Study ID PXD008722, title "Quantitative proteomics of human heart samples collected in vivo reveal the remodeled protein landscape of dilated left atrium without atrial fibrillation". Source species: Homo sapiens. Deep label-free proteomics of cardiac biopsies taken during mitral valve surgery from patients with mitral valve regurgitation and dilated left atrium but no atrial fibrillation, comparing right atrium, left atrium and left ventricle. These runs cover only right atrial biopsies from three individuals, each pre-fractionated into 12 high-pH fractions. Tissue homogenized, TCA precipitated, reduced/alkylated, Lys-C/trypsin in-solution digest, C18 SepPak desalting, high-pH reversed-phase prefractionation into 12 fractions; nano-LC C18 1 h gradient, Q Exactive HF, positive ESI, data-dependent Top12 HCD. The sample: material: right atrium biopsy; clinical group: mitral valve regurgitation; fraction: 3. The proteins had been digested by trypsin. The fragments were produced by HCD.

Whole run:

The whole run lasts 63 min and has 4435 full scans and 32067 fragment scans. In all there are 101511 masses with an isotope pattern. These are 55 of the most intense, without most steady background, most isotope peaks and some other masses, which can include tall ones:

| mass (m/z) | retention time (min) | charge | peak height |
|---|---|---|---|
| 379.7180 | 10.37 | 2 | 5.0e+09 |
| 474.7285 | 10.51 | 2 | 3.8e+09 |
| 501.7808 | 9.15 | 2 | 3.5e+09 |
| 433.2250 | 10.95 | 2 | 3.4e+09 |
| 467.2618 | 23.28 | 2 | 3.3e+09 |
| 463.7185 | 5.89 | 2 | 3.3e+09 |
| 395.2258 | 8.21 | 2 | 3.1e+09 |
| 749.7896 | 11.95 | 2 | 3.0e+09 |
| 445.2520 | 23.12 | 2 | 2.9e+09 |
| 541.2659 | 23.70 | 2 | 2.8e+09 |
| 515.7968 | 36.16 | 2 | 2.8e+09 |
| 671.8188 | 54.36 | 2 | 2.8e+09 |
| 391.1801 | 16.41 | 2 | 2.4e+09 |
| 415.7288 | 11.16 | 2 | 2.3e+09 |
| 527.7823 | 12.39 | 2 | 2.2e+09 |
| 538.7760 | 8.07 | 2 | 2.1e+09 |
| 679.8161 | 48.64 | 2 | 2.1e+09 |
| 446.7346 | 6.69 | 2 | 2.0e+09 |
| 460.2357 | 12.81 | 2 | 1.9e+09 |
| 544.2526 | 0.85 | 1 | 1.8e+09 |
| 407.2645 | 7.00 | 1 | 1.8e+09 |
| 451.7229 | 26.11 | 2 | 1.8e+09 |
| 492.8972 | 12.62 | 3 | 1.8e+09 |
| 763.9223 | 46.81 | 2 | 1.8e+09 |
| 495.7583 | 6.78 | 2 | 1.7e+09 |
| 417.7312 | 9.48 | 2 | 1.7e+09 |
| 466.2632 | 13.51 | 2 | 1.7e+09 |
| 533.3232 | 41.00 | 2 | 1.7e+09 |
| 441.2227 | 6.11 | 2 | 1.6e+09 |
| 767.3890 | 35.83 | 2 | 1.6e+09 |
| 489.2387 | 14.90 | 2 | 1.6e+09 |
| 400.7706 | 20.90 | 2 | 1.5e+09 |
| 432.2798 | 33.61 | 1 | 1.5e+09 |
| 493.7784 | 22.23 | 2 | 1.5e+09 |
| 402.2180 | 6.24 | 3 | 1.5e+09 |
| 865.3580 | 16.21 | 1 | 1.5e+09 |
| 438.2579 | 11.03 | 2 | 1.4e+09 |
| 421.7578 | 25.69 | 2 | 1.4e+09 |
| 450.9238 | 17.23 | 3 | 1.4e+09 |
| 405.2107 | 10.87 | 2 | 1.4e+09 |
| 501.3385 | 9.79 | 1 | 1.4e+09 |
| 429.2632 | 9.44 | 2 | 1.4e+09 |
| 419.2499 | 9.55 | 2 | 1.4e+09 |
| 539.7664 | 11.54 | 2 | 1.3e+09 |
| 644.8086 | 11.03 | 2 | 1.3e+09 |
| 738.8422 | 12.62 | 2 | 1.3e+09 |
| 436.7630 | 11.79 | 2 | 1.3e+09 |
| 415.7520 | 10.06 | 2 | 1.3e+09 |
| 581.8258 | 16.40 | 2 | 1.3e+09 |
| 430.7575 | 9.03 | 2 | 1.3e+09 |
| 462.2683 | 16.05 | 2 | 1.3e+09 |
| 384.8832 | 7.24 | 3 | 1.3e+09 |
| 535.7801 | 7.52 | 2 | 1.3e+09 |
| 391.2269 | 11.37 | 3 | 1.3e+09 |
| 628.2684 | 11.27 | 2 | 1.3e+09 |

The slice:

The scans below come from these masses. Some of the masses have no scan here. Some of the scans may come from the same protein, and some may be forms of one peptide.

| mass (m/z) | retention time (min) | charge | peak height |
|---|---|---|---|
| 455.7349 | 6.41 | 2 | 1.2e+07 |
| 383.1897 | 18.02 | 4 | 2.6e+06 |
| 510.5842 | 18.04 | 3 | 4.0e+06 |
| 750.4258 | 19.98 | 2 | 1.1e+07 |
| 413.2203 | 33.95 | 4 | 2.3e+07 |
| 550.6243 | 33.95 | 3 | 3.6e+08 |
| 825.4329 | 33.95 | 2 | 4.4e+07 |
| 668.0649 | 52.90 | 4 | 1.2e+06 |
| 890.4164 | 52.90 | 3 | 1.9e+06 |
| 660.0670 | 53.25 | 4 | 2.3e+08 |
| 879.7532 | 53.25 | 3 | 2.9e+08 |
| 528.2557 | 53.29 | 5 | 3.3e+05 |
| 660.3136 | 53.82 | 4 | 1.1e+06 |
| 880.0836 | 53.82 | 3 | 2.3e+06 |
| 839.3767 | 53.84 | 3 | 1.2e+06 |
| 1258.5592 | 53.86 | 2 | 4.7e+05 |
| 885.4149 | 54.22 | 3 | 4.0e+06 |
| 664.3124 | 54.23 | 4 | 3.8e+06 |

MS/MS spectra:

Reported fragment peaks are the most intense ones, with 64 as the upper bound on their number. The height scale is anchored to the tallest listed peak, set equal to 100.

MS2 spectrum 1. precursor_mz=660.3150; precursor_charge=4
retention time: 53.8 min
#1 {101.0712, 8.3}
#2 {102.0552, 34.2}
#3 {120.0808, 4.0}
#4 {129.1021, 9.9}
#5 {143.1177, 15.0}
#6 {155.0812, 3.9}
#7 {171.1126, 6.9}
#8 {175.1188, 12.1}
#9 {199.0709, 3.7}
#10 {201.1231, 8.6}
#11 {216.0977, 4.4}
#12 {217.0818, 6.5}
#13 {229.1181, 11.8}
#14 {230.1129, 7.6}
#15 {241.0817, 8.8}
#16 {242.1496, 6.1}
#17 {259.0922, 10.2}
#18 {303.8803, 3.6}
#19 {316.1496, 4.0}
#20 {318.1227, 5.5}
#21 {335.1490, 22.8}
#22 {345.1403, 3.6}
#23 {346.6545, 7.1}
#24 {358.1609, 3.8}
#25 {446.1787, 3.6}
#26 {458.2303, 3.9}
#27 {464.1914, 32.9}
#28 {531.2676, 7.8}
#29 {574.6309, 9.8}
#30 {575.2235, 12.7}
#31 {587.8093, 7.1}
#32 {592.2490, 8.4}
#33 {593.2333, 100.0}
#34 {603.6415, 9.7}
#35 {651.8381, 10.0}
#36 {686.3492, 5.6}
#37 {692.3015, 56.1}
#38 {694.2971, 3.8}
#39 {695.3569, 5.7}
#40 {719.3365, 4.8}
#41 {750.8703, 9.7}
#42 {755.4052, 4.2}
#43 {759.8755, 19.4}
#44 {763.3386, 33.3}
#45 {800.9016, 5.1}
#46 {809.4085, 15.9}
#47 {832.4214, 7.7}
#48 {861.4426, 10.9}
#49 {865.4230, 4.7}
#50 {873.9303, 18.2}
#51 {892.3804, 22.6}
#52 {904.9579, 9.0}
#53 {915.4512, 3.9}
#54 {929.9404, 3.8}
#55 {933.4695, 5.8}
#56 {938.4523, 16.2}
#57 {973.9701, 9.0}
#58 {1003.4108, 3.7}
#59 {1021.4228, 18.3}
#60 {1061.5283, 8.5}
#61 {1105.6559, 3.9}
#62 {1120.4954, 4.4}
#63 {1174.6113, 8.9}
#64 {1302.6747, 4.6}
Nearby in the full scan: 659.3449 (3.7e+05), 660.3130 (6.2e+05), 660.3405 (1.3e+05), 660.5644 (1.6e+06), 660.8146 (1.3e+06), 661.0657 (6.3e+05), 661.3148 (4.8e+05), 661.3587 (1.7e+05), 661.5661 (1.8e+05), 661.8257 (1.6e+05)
Peak identities: 175.1188 is y1, 335.1490 is y2, 464.1914 is y3, 593.2333 is y4, 692.3015 is y5, 346.6545 is y5^2+, 763.3386 is y6, 892.3804 is y7, 1021.4228 is y8, 1120.4954 is y9, 129.1021 is b2^2+, 719.3365 is b6, 832.4214 is b7, 933.4695 is b8, 1061.5283 is b9, 531.2676 is b9^2+, 1174.6113 is b10, 587.8093 is b10^2+, 1302.6747 is b11, 651.8381 is b11^2+, 695.3569 is b12^2+, 759.8755 is b13^2+, 809.4085 is b14^2+, 873.9303 is b15^2+, 938.4523 is b16^2+, 973.9701 is b17^2+, 318.1227 is y2-NH3, 446.1787 is y3-H2O, 575.2235 is y4-H2O, 1003.4108 is y8-H2O, 915.4512 is b8-H2O, 458.2303 is b8-H2O^2+, 686.3492 is b12-H2O^2+, 750.8703 is b13-H2O^2+, 800.9016 is b14-NH3^2+, 865.4230 is b15-NH3^2+, 929.9404 is b16-NH3^2+, 143.1177 is int. AV-CO, 171.1126 is int. AV, 199.0709 is int. ES-H2O, 201.1231 is int. DL-CO, 216.0977 is int. QS, 217.0818 is int. ES, 229.1181 is int. DL, 230.1129 is int. TQ, 241.0817 is int. EE-H2O, 242.1496 is int. QL, 259.0922 is int. EE, 316.1496 is int. SDL, 345.1403 is int. QSE, 358.1609 is int. EVE, 101.0712 is immonium Q, 102.0552 is immonium E
Suggested sequence: KKMESDLTQLQSEVEEAVQ[+0.9840]EC[+57.0215]R 98%
From: Myosin-6 (MYH6, P13533)

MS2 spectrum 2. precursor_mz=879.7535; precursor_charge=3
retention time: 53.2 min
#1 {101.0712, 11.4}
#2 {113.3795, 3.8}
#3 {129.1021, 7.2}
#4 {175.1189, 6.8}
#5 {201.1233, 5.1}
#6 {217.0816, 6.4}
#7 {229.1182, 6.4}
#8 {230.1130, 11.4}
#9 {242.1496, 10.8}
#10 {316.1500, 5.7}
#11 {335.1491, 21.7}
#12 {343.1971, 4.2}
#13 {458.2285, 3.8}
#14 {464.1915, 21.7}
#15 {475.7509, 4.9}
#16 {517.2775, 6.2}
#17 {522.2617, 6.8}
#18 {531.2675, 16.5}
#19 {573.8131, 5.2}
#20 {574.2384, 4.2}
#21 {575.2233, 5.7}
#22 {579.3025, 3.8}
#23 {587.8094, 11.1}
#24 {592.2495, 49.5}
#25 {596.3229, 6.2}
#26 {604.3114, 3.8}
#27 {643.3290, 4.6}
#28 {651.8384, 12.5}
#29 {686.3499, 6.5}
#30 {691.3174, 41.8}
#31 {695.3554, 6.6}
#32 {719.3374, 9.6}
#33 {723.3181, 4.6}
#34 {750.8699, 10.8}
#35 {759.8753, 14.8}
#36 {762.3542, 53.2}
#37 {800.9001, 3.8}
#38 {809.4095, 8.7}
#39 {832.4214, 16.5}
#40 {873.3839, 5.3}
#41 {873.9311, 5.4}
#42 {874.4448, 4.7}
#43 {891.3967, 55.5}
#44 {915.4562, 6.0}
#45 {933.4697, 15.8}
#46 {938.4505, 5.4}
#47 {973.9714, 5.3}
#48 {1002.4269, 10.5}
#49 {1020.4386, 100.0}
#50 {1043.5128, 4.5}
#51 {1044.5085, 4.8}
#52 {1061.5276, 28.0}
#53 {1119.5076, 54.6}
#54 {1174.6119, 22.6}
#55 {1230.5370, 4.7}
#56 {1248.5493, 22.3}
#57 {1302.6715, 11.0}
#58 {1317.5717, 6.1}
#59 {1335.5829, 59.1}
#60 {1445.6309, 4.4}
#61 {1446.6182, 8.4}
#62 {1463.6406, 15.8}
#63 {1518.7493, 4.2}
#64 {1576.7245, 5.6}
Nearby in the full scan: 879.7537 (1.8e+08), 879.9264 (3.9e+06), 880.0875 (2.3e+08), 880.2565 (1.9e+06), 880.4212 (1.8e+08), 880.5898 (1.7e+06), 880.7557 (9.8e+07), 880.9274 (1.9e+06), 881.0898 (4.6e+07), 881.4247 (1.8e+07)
Compared with scan 1, this peptide measures about 0.99 Da lighter. Shared peaks include that scan's b13^2+, b14^2+, b15^2+, b16^2+, b17^2+, y1, y2 and y3. Shifted by that mass: that scan's y4 to 592.2495, y5 to 691.3174, y6 to 762.3542, y7 to 891.3967, y8 to 1020.4386.
Peak identities: 175.1189 is y1, 335.1491 is y2, 464.1915 is y3, 592.2495 is y4, 691.3174 is y5, 762.3542 is y6, 891.3967 is y7, 1020.4386 is y8, 1119.5076 is y9, 1248.5493 is y10, 1335.5829 is y11, 1463.6406 is y12, 1576.7245 is y13, 129.1021 is b2^2+, 517.2775 is b4, 604.3114 is b5, 719.3374 is b6, 832.4214 is b7, 933.4697 is b8, 1061.5276 is b9, 531.2675 is b9^2+, 1174.6119 is b10, 587.8094 is b10^2+, 1302.6715 is b11, 651.8384 is b11^2+, 695.3554 is b12^2+, 1518.7493 is b13, 759.8753 is b13^2+, 809.4095 is b14^2+, 873.9311 is b15^2+, 938.4505 is b16^2+, 973.9714 is b17^2+, 574.2384 is y4-H2O, 575.2233 is y4-NH3, 873.3839 is y7-H2O, 1002.4269 is y8-H2O, 1230.5370 is y10-H2O, 1317.5717 is y11-H2O, 1445.6309 is y12-H2O, 1446.6182 is y12-NH3, 723.3181 is y12-H2O^2+, 915.4562 is b8-H2O, 458.2285 is b8-H2O^2+, 1043.5128 is b9-H2O, 1044.5085 is b9-NH3, 522.2617 is b9-H2O^2+, 643.3290 is b11-NH3^2+, 686.3499 is b12-H2O^2+, 750.8699 is b13-H2O^2+, 800.9001 is b14-NH3^2+, 201.1233 is int. DL-CO, 217.0816 is int. ES, 229.1182 is int. DL, 230.1130 is int. TQ, 242.1496 is int. QL, 316.1500 is int. SDL, 343.1971 is int. LTQ, 101.0712 is immonium Q
Suggested sequence: KKMESDLTQLQSEVEEAVQEC[+57.0215]R 99%
From: Myosin-6 (MYH6, P13533)

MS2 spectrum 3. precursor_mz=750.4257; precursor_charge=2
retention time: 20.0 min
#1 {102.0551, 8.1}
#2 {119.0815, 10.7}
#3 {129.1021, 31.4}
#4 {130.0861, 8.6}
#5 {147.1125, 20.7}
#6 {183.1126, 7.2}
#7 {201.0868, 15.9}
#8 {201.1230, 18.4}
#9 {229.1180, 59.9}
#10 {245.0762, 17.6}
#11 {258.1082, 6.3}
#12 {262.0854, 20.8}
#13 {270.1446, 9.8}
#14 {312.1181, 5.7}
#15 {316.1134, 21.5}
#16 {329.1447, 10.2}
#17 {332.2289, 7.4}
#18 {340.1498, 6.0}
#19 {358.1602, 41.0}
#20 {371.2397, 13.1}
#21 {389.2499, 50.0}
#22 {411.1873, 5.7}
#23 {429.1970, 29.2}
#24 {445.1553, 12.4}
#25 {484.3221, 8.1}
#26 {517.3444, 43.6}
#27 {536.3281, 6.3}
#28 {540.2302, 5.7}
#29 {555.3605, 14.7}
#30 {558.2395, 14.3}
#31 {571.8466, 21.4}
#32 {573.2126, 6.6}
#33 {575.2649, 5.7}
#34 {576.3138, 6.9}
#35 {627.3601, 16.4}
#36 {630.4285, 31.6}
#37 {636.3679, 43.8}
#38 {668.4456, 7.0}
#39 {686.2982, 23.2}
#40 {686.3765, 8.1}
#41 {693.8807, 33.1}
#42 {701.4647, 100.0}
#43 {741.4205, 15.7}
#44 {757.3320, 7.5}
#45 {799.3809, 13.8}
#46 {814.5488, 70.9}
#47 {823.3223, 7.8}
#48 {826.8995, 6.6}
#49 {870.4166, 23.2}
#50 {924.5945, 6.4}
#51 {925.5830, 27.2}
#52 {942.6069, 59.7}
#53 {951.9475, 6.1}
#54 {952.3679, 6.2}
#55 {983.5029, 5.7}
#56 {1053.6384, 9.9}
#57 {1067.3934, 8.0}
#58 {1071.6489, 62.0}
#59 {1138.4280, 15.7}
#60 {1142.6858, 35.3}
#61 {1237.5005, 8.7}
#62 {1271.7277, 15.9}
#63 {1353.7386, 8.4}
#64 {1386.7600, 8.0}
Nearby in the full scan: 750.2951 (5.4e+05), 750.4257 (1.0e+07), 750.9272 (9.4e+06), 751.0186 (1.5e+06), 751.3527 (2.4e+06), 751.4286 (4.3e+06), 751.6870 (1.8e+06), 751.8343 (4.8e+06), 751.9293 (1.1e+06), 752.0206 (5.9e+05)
Peak identities: 147.1125 is y1, 332.2289 is y3, 389.2499 is y4, 517.3444 is y5, 630.4285 is y6, 701.4647 is y7, 814.5488 is y8, 942.6069 is y9, 1071.6489 is y10, 536.3281 is y10^2+, 1142.6858 is y11, 571.8466 is y11^2+, 1271.7277 is y12, 636.3679 is y12^2+, 1386.7600 is y13, 693.8807 is y13^2+, 229.1180 is b2, 358.1602 is b3, 429.1970 is b4, 558.2395 is b5, 686.2982 is b6, 799.3809 is b7, 870.4166 is b8, 983.5029 is b9, 1353.7386 is b13, 129.1021 is y1-H2O, 130.0861 is y1-NH3, 371.2397 is y4-H2O, 925.5830 is y9-NH3, 1053.6384 is y10-H2O, 627.3601 is y12-H2O^2+, 340.1498 is b3-H2O, 411.1873 is b4-H2O, 540.2302 is b5-H2O, 201.1230 is a2, 741.4205 is precursor-H2O^2+, 201.0868 is int. EA, 245.0762 is int. DE, 258.1082 is int. EQ, 316.1134 is int. DEA, 329.1447 is int. AEQ, 445.1553 is int. DEAE, 102.0551 is immonium E
Suggested sequence: LDEAEQLALKGGKK 50% / LDEAEQIALKGGKK 50%
From: Myosin-6 (MYH6, P13533) (or a close relative)
Apparently also in the isolation window: TC[+57.0215]VADESAENC[+57.0215]DK (2+), giving 262.0854 is b2, 823.3223 is y7, 952.3679 is y8, 1067.3934 is y9, 1138.4280 is y10, 1237.5005 is y11

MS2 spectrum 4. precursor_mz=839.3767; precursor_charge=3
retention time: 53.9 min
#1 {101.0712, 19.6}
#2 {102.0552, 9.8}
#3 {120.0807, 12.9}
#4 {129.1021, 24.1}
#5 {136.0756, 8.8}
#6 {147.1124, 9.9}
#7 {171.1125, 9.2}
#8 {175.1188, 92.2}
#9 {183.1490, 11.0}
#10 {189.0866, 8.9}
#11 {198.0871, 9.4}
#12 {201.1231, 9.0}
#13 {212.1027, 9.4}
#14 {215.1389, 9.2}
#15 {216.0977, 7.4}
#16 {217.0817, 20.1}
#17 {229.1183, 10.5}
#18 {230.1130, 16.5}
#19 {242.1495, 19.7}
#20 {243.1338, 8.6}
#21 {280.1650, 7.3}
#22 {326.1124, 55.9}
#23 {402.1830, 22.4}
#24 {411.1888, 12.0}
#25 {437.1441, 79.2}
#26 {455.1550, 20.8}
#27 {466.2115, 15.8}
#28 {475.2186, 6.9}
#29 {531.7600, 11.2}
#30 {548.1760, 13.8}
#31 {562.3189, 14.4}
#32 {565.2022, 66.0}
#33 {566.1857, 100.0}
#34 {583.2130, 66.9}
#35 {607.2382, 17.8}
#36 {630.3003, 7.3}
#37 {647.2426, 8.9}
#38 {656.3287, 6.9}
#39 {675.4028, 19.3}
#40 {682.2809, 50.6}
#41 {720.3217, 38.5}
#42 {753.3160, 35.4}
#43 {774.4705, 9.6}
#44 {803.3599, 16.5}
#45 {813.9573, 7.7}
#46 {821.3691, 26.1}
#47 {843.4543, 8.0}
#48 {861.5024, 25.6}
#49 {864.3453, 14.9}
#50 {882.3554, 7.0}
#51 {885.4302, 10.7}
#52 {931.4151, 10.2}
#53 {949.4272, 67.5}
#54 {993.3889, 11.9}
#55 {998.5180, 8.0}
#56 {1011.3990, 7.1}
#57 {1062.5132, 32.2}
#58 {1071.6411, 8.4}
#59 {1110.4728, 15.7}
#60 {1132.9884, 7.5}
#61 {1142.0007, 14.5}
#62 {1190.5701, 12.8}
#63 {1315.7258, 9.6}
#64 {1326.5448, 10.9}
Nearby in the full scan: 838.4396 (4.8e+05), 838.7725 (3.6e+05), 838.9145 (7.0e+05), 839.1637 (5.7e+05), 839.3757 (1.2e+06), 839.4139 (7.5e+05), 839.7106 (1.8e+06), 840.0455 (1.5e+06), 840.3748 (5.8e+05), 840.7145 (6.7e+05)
Peak identities: 175.1188 is y1, 326.1124 is y2, 455.1550 is y3, 583.2130 is y4, 682.2809 is y5, 753.3160 is y6, 882.3554 is y7, 1011.3990 is y8, 1110.4728 is y9, 1326.5448 is y11, 607.2382 is b5, 720.3217 is b6, 821.3691 is b7, 411.1888 is b7^2+, 949.4272 is b8, 475.2186 is b8^2+, 1062.5132 is b9, 531.7600 is b9^2+, 1190.5701 is b10, 437.1441 is y3-H2O, 565.2022 is y4-H2O, 566.1857 is y4-NH3, 864.3453 is y7-H2O, 993.3889 is y8-H2O, 656.3287 is b6-CH4SO, 803.3599 is b7-H2O, 402.1830 is b7-H2O^2+, 885.4302 is b8-CH4SO, 931.4151 is b8-H2O, 466.2115 is b8-H2O^2+, 998.5180 is b9-CH4SO, 630.3003 is b11-H2O^2+, 171.1125 is int. AV, 189.0866 is int. ES-CO, 198.0871 is int. QS-H2O, 201.1231 is int. DL-CO, 212.1027 is int. TQ-H2O, 215.1389 is int. LT, 216.0977 is int. QS, 217.0817 is int. ES, 229.1183 is int. DL, 230.1130 is int. TQ, 242.1495 is int. QL, 101.0712 is immonium Q, 102.0552 is immonium E
Suggested sequence: KM[+15.9949]ESDLTQLQSEVEEAVQEC[+47.9847]R 90%
From: Myosin-6 (MYH6, P13533)

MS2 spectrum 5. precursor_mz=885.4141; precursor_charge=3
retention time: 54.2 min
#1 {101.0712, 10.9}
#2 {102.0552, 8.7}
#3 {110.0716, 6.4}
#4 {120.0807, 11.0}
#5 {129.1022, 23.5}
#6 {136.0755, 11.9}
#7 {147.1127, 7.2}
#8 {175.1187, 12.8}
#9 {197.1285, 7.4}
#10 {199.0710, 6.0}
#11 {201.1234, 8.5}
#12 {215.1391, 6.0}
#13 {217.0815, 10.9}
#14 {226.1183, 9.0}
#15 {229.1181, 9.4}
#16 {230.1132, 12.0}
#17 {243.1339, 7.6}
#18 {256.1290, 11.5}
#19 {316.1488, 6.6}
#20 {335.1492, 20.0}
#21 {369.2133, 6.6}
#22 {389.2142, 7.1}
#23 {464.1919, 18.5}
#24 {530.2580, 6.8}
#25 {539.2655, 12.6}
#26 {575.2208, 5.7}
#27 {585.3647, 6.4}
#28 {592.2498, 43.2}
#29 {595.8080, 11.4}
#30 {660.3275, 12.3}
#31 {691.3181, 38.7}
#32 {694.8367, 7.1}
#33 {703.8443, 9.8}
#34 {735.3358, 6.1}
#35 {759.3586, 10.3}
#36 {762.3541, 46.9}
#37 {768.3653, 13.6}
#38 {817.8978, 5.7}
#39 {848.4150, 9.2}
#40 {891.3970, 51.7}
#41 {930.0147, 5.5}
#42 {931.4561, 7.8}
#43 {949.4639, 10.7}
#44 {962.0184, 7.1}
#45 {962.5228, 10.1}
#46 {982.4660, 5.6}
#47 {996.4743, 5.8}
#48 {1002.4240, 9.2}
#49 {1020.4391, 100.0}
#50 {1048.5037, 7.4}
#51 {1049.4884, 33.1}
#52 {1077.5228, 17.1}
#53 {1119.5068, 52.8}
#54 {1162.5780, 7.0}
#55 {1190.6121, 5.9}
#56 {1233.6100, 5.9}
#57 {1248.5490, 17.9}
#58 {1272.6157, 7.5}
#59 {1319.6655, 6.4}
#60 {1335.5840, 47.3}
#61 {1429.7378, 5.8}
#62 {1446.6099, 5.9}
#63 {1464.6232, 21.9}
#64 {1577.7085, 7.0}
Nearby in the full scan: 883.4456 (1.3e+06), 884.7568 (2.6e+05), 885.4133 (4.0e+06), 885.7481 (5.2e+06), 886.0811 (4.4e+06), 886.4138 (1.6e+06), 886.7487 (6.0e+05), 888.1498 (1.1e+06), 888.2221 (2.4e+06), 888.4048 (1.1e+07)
Compared with scan 1, this peptide measures about 15.99 Da heavier. Recurring here: scan 1's b2^2+, y1, y2 and y3. Moved by the same mass, divided by the ion's charge: that scan's b6 to 735.3358, b7 to 848.4150, b8 to 949.4639, b9 to 1077.5228, b9^2+ to 539.2655.
Peak identities: 175.1187 is y1, 335.1492 is y2, 464.1919 is y3, 592.2498 is y4, 691.3181 is y5, 762.3541 is y6, 891.3970 is y7, 1020.4391 is y8, 1119.5068 is y9, 1248.5490 is y10, 1335.5840 is y11, 1464.6232 is y12, 1577.7085 is y13, 129.1022 is b2^2+, 735.3358 is b6, 848.4150 is b7, 949.4639 is b8, 1077.5228 is b9, 539.2655 is b9^2+, 1190.6121 is b10, 595.8080 is b10^2+, 660.3275 is b11^2+, 703.8443 is b12^2+, 768.3653 is b13^2+, 817.8978 is b14^2+, 982.4660 is b17^2+, 575.2208 is y4-NH3, 1002.4240 is y8-H2O, 1446.6099 is y12-H2O, 931.4561 is b8-H2O, 530.2580 is b9-H2O^2+, 694.8367 is b12-H2O^2+, 759.3586 is b13-H2O^2+, 197.1285 is int. LT-H2O, 199.0710 is int. ES-H2O, 201.1234 is int. DL-CO, 215.1391 is int. LT, 217.0815 is int. ES, 229.1181 is int. DL, 230.1132 is int. TQ, 243.1339 is int. LQ[+0.9840], 316.1488 is int. SDL, 101.0712 is immonium Q, 102.0552 is immonium E
Suggested sequence: KKM[+15.9949]ESDLTQLQ[+0.9840]SEVEEAVQEC[+57.0215]R 99%
From: Myosin-6 (MYH6, P13533)

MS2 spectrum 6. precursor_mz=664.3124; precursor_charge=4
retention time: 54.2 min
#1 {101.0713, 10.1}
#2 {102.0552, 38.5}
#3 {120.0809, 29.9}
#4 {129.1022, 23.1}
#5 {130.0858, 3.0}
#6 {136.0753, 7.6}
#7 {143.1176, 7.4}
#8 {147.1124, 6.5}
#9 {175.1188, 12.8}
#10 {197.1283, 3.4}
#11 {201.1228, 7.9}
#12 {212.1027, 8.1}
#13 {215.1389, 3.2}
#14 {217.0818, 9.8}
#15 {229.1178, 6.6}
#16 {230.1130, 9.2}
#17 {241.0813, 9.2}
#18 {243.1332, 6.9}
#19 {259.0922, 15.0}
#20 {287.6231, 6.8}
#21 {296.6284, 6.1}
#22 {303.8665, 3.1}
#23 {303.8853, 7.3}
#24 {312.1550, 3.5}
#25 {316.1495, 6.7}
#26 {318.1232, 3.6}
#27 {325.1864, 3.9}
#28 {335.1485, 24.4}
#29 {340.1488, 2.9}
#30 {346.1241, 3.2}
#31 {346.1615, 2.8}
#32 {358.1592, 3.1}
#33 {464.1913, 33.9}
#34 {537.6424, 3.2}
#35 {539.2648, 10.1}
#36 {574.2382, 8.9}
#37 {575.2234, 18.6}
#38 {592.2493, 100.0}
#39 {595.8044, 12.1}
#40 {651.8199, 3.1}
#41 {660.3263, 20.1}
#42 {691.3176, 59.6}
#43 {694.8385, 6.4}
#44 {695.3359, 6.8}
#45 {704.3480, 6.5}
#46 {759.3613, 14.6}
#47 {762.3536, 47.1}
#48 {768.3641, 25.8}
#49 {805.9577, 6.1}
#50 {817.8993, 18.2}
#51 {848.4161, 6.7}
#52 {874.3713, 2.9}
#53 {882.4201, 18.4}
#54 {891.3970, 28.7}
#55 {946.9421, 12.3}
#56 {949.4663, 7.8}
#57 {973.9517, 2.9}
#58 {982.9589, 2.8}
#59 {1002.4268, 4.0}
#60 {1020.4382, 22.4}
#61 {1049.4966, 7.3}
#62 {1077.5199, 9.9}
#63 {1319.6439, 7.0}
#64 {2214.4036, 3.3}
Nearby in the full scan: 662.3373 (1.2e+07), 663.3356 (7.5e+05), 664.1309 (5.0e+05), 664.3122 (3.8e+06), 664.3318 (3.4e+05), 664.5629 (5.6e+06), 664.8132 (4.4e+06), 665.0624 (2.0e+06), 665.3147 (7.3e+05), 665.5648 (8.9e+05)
Same neutral mass as scan 5, in a different charge state and at about the same time. Recurring here: scan 5's y1, y2, y3, y4, y5, y6, y7 and y8.
Peak identities: 175.1188 is y1, 335.1485 is y2, 464.1913 is y3, 592.2493 is y4, 296.6284 is y4^2+, 691.3176 is y5, 346.1615 is y5^2+, 762.3536 is y6, 891.3970 is y7, 1020.4382 is y8, 129.1022 is b2^2+, 848.4161 is b7, 949.4663 is b8, 1077.5199 is b9, 539.2648 is b9^2+, 595.8044 is b10^2+, 1319.6439 is b11, 660.3263 is b11^2+, 768.3641 is b13^2+, 817.8993 is b14^2+, 882.4201 is b15^2+, 946.9421 is b16^2+, 318.1232 is y2-NH3, 574.2382 is y4-H2O, 575.2234 is y4-NH3, 287.6231 is y4-H2O^2+, 874.3713 is y7-NH3, 1002.4268 is y8-H2O, 651.8199 is b11-NH3^2+, 694.8385 is b12-H2O^2+, 695.3359 is b12-NH3^2+, 759.3613 is b13-H2O^2+, 973.9517 is b17-NH3^2+, 197.1283 is int. LT-H2O, 201.1228 is int. DL-CO, 212.1027 is int. TQ-H2O, 215.1389 is int. LT, 217.0818 is int. ES, 229.1178 is int. DL, 230.1130 is int. TQ, 241.0813 is int. EE-H2O, 243.1332 is int. LQ[+0.9840], 259.0922 is int. EE, 316.1495 is int. SDL, 340.1488 is int. EVE-H2O, 346.1241 is int. Q[+0.9840]SE, 358.1592 is int. EVE, 101.0713 is immonium Q, 102.0552 is immonium E
Suggested sequence: KKM[+15.9949]ESDLTQLQ[+0.9840]SEVEEAVQEC[+57.0215]R 99%
From: Myosin-6 (MYH6, P13533)

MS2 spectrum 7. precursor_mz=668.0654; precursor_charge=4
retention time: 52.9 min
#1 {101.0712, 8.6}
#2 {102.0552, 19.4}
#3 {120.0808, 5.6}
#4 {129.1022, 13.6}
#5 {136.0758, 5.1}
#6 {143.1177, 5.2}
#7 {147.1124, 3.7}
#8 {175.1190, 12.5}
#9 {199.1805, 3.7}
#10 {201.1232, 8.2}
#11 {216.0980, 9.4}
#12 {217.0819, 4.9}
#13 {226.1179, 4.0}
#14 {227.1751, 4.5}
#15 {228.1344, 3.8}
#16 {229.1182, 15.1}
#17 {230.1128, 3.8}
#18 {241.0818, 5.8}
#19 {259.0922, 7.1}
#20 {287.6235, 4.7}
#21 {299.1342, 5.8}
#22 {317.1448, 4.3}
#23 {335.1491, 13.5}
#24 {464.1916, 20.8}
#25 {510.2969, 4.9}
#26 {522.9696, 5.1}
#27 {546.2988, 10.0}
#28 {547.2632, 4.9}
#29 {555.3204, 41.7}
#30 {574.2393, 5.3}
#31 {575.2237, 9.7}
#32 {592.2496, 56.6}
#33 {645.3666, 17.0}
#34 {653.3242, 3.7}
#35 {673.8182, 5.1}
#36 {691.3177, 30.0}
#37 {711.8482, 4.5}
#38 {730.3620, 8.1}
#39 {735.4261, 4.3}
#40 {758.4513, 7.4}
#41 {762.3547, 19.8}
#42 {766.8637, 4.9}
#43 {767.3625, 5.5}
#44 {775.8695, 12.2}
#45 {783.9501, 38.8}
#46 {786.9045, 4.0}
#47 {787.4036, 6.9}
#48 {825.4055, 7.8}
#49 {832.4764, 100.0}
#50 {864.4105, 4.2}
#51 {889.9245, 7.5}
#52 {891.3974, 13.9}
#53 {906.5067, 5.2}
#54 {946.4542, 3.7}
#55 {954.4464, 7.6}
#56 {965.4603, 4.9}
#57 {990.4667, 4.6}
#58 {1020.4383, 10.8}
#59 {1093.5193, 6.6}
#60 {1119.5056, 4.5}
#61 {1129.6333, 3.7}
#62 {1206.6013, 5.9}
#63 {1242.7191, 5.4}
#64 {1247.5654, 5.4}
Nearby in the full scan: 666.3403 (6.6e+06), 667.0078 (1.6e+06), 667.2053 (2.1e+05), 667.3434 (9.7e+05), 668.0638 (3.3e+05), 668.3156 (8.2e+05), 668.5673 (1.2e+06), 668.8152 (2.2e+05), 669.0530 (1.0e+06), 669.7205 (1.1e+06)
Compared with scan 2, the neutral mass is about 31.99 Da heavier. The peaks in common include scan 2's y2, y3, y4, y5, y6, y7, y8 and y9. Shifted by that mass, divided by the ion's charge: scan 2's b7 to 864.4105, b8 to 965.4603, b9 to 1093.5193, b9^2+ to 547.2632, b10 to 1206.6013.
Peak identities: 175.1190 is y1, 335.1491 is y2, 464.1916 is y3, 592.2496 is y4, 691.3177 is y5, 762.3547 is y6, 891.3974 is y7, 1020.4383 is y8, 1119.5056 is y9, 129.1022 is b2^2+, 864.4105 is b7, 965.4603 is b8, 1093.5193 is b9, 547.2632 is b9^2+, 1206.6013 is b10, 775.8695 is b13^2+, 825.4055 is b14^2+, 889.9245 is b15^2+, 954.4464 is b16^2+, 574.2393 is y4-H2O, 575.2237 is y4-NH3, 287.6235 is y4-H2O^2+, 766.8637 is b13-H2O^2+, 767.3625 is b13-NH3^2+, 201.1232 is int. DL-CO, 216.0980 is int. QS, 217.0819 is int. ES, 228.1344 is int. VQ, 229.1182 is int. DL, 230.1128 is int. TQ, 241.0818 is int. EE-H2O, 259.0922 is int. EE, 101.0712 is immonium Q, 102.0552 is immonium E
Suggested sequence: KKM[+31.9898]ESDLTQLQSEVEEAVQEC[+57.0215]R 85%
From: Myosin-6 (MYH6, P13533)

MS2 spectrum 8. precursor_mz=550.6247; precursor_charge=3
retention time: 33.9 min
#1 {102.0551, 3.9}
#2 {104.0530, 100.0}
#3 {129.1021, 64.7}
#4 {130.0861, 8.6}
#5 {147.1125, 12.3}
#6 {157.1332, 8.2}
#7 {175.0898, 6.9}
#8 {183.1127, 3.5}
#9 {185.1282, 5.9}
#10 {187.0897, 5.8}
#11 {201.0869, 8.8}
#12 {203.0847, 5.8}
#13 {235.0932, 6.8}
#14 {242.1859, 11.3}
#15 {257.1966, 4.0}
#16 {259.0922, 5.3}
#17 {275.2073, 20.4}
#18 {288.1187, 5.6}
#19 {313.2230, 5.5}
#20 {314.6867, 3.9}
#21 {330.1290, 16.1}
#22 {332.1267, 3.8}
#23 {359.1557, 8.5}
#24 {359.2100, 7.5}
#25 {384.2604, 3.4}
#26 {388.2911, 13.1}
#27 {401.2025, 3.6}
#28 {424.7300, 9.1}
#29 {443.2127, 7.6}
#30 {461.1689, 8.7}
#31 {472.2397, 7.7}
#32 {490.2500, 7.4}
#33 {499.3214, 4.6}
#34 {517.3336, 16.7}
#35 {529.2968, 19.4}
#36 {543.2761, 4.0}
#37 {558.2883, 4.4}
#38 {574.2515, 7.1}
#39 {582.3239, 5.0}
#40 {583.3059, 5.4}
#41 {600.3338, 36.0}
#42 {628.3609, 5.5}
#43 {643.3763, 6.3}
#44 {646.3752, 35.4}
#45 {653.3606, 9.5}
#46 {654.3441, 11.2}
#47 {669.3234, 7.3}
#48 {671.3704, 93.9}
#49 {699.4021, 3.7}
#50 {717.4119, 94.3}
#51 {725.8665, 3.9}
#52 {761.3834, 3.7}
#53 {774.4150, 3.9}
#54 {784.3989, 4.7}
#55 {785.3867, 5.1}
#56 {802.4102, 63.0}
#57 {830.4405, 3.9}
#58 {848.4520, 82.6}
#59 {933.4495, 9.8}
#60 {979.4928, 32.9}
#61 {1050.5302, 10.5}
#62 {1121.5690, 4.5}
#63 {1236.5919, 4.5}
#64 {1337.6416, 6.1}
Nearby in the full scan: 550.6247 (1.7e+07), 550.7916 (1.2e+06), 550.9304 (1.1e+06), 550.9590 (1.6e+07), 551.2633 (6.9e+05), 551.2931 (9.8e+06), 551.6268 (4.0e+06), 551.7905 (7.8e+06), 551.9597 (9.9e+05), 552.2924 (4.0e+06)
Peak identities: 147.1125 is y1, 275.2073 is y2, 388.2911 is y3, 517.3336 is y4, 646.3752 is y5, 717.4119 is y6, 359.2100 is y6^2+, 848.4520 is y7, 424.7300 is y7^2+, 979.4928 is y8, 490.2500 is y8^2+, 1050.5302 is y9, 1121.5690 is y10, 1236.5919 is y11, 1337.6416 is y12, 669.3234 is y12^2+, 725.8665 is y13^2+, 761.3834 is y14^2+, 313.2230 is b3, 529.2968 is b5, 600.3338 is b6, 671.3704 is b7, 802.4102 is b8, 933.4495 is b9, 129.1021 is y1-H2O, 130.0861 is y1-NH3, 257.1966 is y2-H2O, 499.3214 is y4-H2O, 628.3609 is y5-H2O, 314.6867 is y5-H2O^2+, 699.4021 is y6-H2O, 830.4405 is y7-H2O, 183.1127 is b2-NH3, 582.3239 is b6-H2O, 583.3059 is b6-NH3, 653.3606 is b7-H2O, 654.3441 is b7-NH3, 784.3989 is b8-H2O, 785.3867 is b8-NH3, 643.3763 is a7, 774.4150 is a8, 157.1332 is int. AI-CO, 175.0898 is int. AM-CO, 185.1282 is int. AI, 201.0869 is int. AE, 203.0847 is int. AM, 242.1859 is int. LK, 259.0922 is int. EE, 288.1187 is int. TDA, 330.1290 is int. AEE, 332.1267 is int. MAE, 359.1557 is int. TDAA, 401.2025 is int. AITD, 443.2127 is int. AEEL, 461.1689 is int. MAEE, 102.0551 is immonium E, 104.0530 is immonium M
Suggested sequence: KAITDAAMMAEELKK 99%
From: Myosin-6 (MYH6, P13533) (or a close relative)

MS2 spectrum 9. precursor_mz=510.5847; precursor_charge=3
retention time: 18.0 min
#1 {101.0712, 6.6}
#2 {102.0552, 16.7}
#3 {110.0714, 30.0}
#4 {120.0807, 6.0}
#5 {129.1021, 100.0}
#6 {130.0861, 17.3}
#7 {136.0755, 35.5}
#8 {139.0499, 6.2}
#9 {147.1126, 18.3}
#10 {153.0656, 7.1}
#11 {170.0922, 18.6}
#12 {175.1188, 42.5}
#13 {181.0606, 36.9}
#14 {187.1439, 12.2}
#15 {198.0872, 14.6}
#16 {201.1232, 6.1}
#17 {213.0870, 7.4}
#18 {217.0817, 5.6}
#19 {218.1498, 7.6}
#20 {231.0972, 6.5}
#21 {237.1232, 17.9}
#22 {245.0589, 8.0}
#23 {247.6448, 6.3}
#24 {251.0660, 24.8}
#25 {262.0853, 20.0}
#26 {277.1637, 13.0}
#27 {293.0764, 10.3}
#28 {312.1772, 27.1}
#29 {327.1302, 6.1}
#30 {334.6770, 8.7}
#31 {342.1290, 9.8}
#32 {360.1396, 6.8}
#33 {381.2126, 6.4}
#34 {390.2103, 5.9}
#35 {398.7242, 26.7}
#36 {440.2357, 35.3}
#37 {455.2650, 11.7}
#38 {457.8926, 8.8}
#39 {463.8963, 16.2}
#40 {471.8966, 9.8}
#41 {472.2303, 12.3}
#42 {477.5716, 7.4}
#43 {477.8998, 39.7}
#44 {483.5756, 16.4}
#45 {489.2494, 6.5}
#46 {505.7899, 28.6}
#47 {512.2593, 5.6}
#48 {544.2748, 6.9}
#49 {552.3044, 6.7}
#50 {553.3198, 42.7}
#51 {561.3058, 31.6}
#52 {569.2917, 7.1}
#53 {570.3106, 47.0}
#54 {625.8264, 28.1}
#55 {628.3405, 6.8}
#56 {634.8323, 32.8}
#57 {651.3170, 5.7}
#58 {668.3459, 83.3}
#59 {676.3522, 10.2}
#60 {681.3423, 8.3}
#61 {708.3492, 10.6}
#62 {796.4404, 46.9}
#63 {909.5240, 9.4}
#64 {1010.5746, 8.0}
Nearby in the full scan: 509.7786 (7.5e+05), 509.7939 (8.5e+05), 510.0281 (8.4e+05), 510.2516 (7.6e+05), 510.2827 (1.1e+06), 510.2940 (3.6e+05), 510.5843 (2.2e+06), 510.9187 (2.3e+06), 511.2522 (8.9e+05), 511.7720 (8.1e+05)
Peak identities: 175.1188 is y1, 312.1772 is y2, 440.2357 is y3, 553.3198 is y4, 277.1637 is y4^2+, 668.3459 is y5, 334.6770 is y5^2+, 796.4404 is y6, 398.7242 is y6^2+, 909.5240 is y7, 455.2650 is y7^2+, 1010.5746 is y8, 505.7899 is y8^2+, 570.3106 is y9^2+, 634.8323 is y10^2+, 708.3492 is y11^2+, 262.0853 is b2, 651.3170 is y5-NH3, 390.2103 is y6-NH3^2+, 561.3058 is y9-H2O^2+, 625.8264 is y10-H2O^2+, 676.3522 is y11-CH4SO^2+, 198.0872 is b2-CH4SO, 245.0589 is b2-NH3, 327.1302 is b3-CH4SO, 489.2494 is precursor-CH4SO^3+, 213.0870 is int. Q[+0.9840]T-H2O, 231.0972 is int. Q[+0.9840]T, 342.1290 is int. EQ[+0.9840]T-H2O, 360.1396 is int. EQ[+0.9840]T, 101.0712 is immonium Q, 102.0552 is immonium E, 110.0714 is immonium H
Suggested sequence: NM[+15.9949]EQ[+0.9840]TIKDLQHR 99%
From: Myosin-6 (MYH6, P13533) (or a close relative)

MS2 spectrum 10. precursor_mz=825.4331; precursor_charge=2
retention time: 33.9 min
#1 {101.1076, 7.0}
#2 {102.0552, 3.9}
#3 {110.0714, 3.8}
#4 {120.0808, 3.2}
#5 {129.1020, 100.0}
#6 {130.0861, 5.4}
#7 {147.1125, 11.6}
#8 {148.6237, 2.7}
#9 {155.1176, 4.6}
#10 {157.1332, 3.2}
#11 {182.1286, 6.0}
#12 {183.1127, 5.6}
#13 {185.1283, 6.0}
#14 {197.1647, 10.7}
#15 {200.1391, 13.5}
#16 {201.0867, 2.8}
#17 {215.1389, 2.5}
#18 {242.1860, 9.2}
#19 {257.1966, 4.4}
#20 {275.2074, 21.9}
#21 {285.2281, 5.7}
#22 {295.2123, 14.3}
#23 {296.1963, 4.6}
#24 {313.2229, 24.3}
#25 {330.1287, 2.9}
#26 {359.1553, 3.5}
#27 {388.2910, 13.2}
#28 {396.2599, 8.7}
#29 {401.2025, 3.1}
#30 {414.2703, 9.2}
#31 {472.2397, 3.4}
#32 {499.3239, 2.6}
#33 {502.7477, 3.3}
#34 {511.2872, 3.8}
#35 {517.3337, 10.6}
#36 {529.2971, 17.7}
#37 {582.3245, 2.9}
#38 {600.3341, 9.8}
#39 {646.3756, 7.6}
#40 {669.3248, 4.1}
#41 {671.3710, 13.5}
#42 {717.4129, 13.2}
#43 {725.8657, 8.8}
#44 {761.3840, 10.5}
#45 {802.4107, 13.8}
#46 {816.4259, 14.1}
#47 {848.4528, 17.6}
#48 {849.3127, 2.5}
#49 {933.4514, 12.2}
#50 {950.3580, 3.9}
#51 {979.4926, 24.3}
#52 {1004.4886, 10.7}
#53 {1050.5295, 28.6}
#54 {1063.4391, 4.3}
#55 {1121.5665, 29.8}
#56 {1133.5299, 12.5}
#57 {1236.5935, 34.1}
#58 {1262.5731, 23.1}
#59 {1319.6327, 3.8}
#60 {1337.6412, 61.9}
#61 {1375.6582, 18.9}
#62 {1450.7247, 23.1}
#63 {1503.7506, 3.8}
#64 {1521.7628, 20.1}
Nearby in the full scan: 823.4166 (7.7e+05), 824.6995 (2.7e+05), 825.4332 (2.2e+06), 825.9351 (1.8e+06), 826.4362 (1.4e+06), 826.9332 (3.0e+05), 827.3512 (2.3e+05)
The same neutral mass as scan 8, in a different charge state and at about the same time. Shared peaks include scan 8's y8, y9, y10, y11, y12, y12^2+, y13^2+ and y14^2+.
Peak identities: 147.1125 is y1, 275.2074 is y2, 388.2910 is y3, 517.3337 is y4, 646.3756 is y5, 717.4129 is y6, 848.4528 is y7, 979.4926 is y8, 1050.5295 is y9, 1121.5665 is y10, 1236.5935 is y11, 1337.6412 is y12, 669.3248 is y12^2+, 1450.7247 is y13, 725.8657 is y13^2+, 1521.7628 is y14, 761.3840 is y14^2+, 200.1391 is b2, 313.2229 is b3, 414.2703 is b4, 529.2971 is b5, 600.3341 is b6, 671.3710 is b7, 802.4107 is b8, 933.4514 is b9, 1004.4886 is b10, 502.7477 is b10^2+, 1133.5299 is b11, 1262.5731 is b12, 1375.6582 is b13, 1503.7506 is b14, 129.1020 is y1-H2O, 130.0861 is y1-NH3, 257.1966 is y2-H2O, 499.3239 is y4-H2O, 1319.6327 is y12-H2O, 182.1286 is b2-H2O, 183.1127 is b2-NH3, 295.2123 is b3-H2O, 296.1963 is b3-NH3, 396.2599 is b4-H2O, 511.2872 is b5-H2O, 582.3245 is b6-H2O, 101.1076 is a1, 285.2281 is a3, 816.4259 is precursor-H2O^2+, 157.1332 is int. AI-CO, 185.1283 is int. AI, 201.0867 is int. AE, 215.1389 is int. IT, 242.1860 is int. LK, 330.1287 is int. AEE, 359.1553 is int. TDAA, 401.2025 is int. AITD, 102.0552 is immonium E
Suggested sequence: KAITDAAMMAEELKK 99%
From: Myosin-6 (MYH6, P13533) (or a close relative)

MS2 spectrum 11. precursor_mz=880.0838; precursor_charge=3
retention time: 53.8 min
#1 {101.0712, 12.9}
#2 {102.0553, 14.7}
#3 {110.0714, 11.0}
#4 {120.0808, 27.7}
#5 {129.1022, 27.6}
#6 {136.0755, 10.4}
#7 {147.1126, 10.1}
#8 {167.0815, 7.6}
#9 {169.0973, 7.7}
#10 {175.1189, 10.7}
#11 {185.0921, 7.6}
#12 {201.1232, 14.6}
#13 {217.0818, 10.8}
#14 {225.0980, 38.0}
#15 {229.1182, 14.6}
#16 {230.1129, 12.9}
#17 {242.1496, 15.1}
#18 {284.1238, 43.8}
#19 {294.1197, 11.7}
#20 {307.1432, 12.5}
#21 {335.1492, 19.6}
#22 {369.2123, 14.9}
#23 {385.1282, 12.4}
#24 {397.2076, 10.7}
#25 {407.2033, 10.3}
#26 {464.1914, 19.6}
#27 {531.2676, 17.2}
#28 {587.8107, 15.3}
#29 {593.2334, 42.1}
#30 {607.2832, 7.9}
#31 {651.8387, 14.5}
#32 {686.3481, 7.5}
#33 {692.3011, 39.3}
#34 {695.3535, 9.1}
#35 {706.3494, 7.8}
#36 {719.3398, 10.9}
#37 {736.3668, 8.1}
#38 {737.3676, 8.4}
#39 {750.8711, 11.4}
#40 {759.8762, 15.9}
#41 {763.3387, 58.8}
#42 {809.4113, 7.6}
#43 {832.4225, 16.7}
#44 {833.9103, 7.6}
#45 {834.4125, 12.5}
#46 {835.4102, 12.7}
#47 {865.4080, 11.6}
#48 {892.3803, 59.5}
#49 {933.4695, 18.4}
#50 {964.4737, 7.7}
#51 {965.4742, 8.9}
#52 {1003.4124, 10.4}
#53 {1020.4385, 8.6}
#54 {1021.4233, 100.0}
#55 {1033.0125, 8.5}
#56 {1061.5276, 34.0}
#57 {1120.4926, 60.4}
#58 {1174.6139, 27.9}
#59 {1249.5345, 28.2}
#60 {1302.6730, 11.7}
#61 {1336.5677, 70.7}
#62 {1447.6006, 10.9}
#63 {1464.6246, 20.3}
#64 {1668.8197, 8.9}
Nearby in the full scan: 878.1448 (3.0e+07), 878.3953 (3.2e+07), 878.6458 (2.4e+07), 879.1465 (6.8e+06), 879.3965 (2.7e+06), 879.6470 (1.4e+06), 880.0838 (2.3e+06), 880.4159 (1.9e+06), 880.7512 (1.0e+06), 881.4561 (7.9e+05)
Same neutral mass as scan 1, at another charge and at about the same time. Shared peaks include scan 1's y2, y3, y4, y5, y6, y7, y8 and y9.
Peak identities: 175.1189 is y1, 335.1492 is y2, 464.1914 is y3, 593.2334 is y4, 692.3011 is y5, 763.3387 is y6, 892.3803 is y7, 1021.4233 is y8, 1120.4926 is y9, 1249.5345 is y10, 1336.5677 is y11, 1464.6246 is y12, 129.1022 is b2^2+, 719.3398 is b6, 832.4225 is b7, 933.4695 is b8, 1061.5276 is b9, 531.2676 is b9^2+, 1174.6139 is b10, 587.8107 is b10^2+, 1302.6730 is b11, 651.8387 is b11^2+, 695.3535 is b12^2+, 759.8762 is b13^2+, 809.4113 is b14^2+, 1003.4124 is y8-H2O, 1447.6006 is y12-NH3, 686.3481 is b12-H2O^2+, 750.8711 is b13-H2O^2+, 201.1232 is int. DL-CO, 217.0818 is int. ES, 229.1182 is int. DL, 230.1129 is int. TQ, 242.1496 is int. QL, 101.0712 is immonium Q, 102.0553 is immonium E
Suggested sequence: KKMESDLTQLQSEVEEAVQ[+0.9840]EC[+57.0215]R 99%
From: Myosin-6 (MYH6, P13533)

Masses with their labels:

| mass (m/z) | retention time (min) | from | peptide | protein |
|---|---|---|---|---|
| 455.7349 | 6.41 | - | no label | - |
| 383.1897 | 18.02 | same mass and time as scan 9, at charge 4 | NM[+15.9949]EQ[+0.9840]TIKDLQHR | MYH6 (or a close relative) |
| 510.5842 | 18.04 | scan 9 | NM[+15.9949]EQ[+0.9840]TIKDLQHR | MYH6 (or a close relative) |
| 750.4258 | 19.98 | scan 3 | LDEAEQLALKGGKK (I or L uncertain) | MYH6 (or a close relative) |
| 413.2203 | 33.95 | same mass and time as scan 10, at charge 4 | KAITDAAMMAEELKK | MYH6 (or a close relative) |
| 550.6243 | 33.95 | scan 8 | KAITDAAMMAEELKK | MYH6 (or a close relative) |
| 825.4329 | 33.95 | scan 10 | KAITDAAMMAEELKK | MYH6 (or a close relative) |
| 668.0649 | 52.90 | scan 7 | KKM[+31.9898]ESDLTQLQSEVEEAVQEC[+57.0215]R | MYH6 |
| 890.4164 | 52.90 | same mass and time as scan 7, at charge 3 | KKM[+31.9898]ESDLTQLQSEVEEAVQEC[+57.0215]R | MYH6 |
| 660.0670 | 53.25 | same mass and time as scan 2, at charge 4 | KKMESDLTQLQSEVEEAVQEC[+57.0215]R | MYH6 |
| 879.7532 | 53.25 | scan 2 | KKMESDLTQLQSEVEEAVQEC[+57.0215]R | MYH6 |
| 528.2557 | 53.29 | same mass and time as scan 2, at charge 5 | KKMESDLTQLQSEVEEAVQEC[+57.0215]R | MYH6 |
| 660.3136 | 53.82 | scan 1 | KKMESDLTQLQSEVEEAVQ[+0.9840]EC[+57.0215]R | MYH6 |
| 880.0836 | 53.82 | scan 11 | KKMESDLTQLQSEVEEAVQ[+0.9840]EC[+57.0215]R | MYH6 |
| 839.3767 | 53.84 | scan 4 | KM[+15.9949]ESDLTQLQSEVEEAVQEC[+47.9847]R | MYH6 |
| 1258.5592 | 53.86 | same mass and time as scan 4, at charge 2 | KM[+15.9949]ESDLTQLQSEVEEAVQEC[+47.9847]R | MYH6 |
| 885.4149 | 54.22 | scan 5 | KKM[+15.9949]ESDLTQLQ[+0.9840]SEVEEAVQEC[+57.0215]R | MYH6 |
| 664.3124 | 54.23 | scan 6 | KKM[+15.9949]ESDLTQLQ[+0.9840]SEVEEAVQEC[+57.0215]R | MYH6 |

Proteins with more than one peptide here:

- Scans 1, 2, 3, 4, 5, 6, 7, 8, 9, 10 and 11: 5 peptides of Myosin-6 (MYH6, P13533). These scans cover residues 1730-1751, 1759-1773 and 1787-1812 of its 1939 residues. 3 of the peptides could also come from a close relative.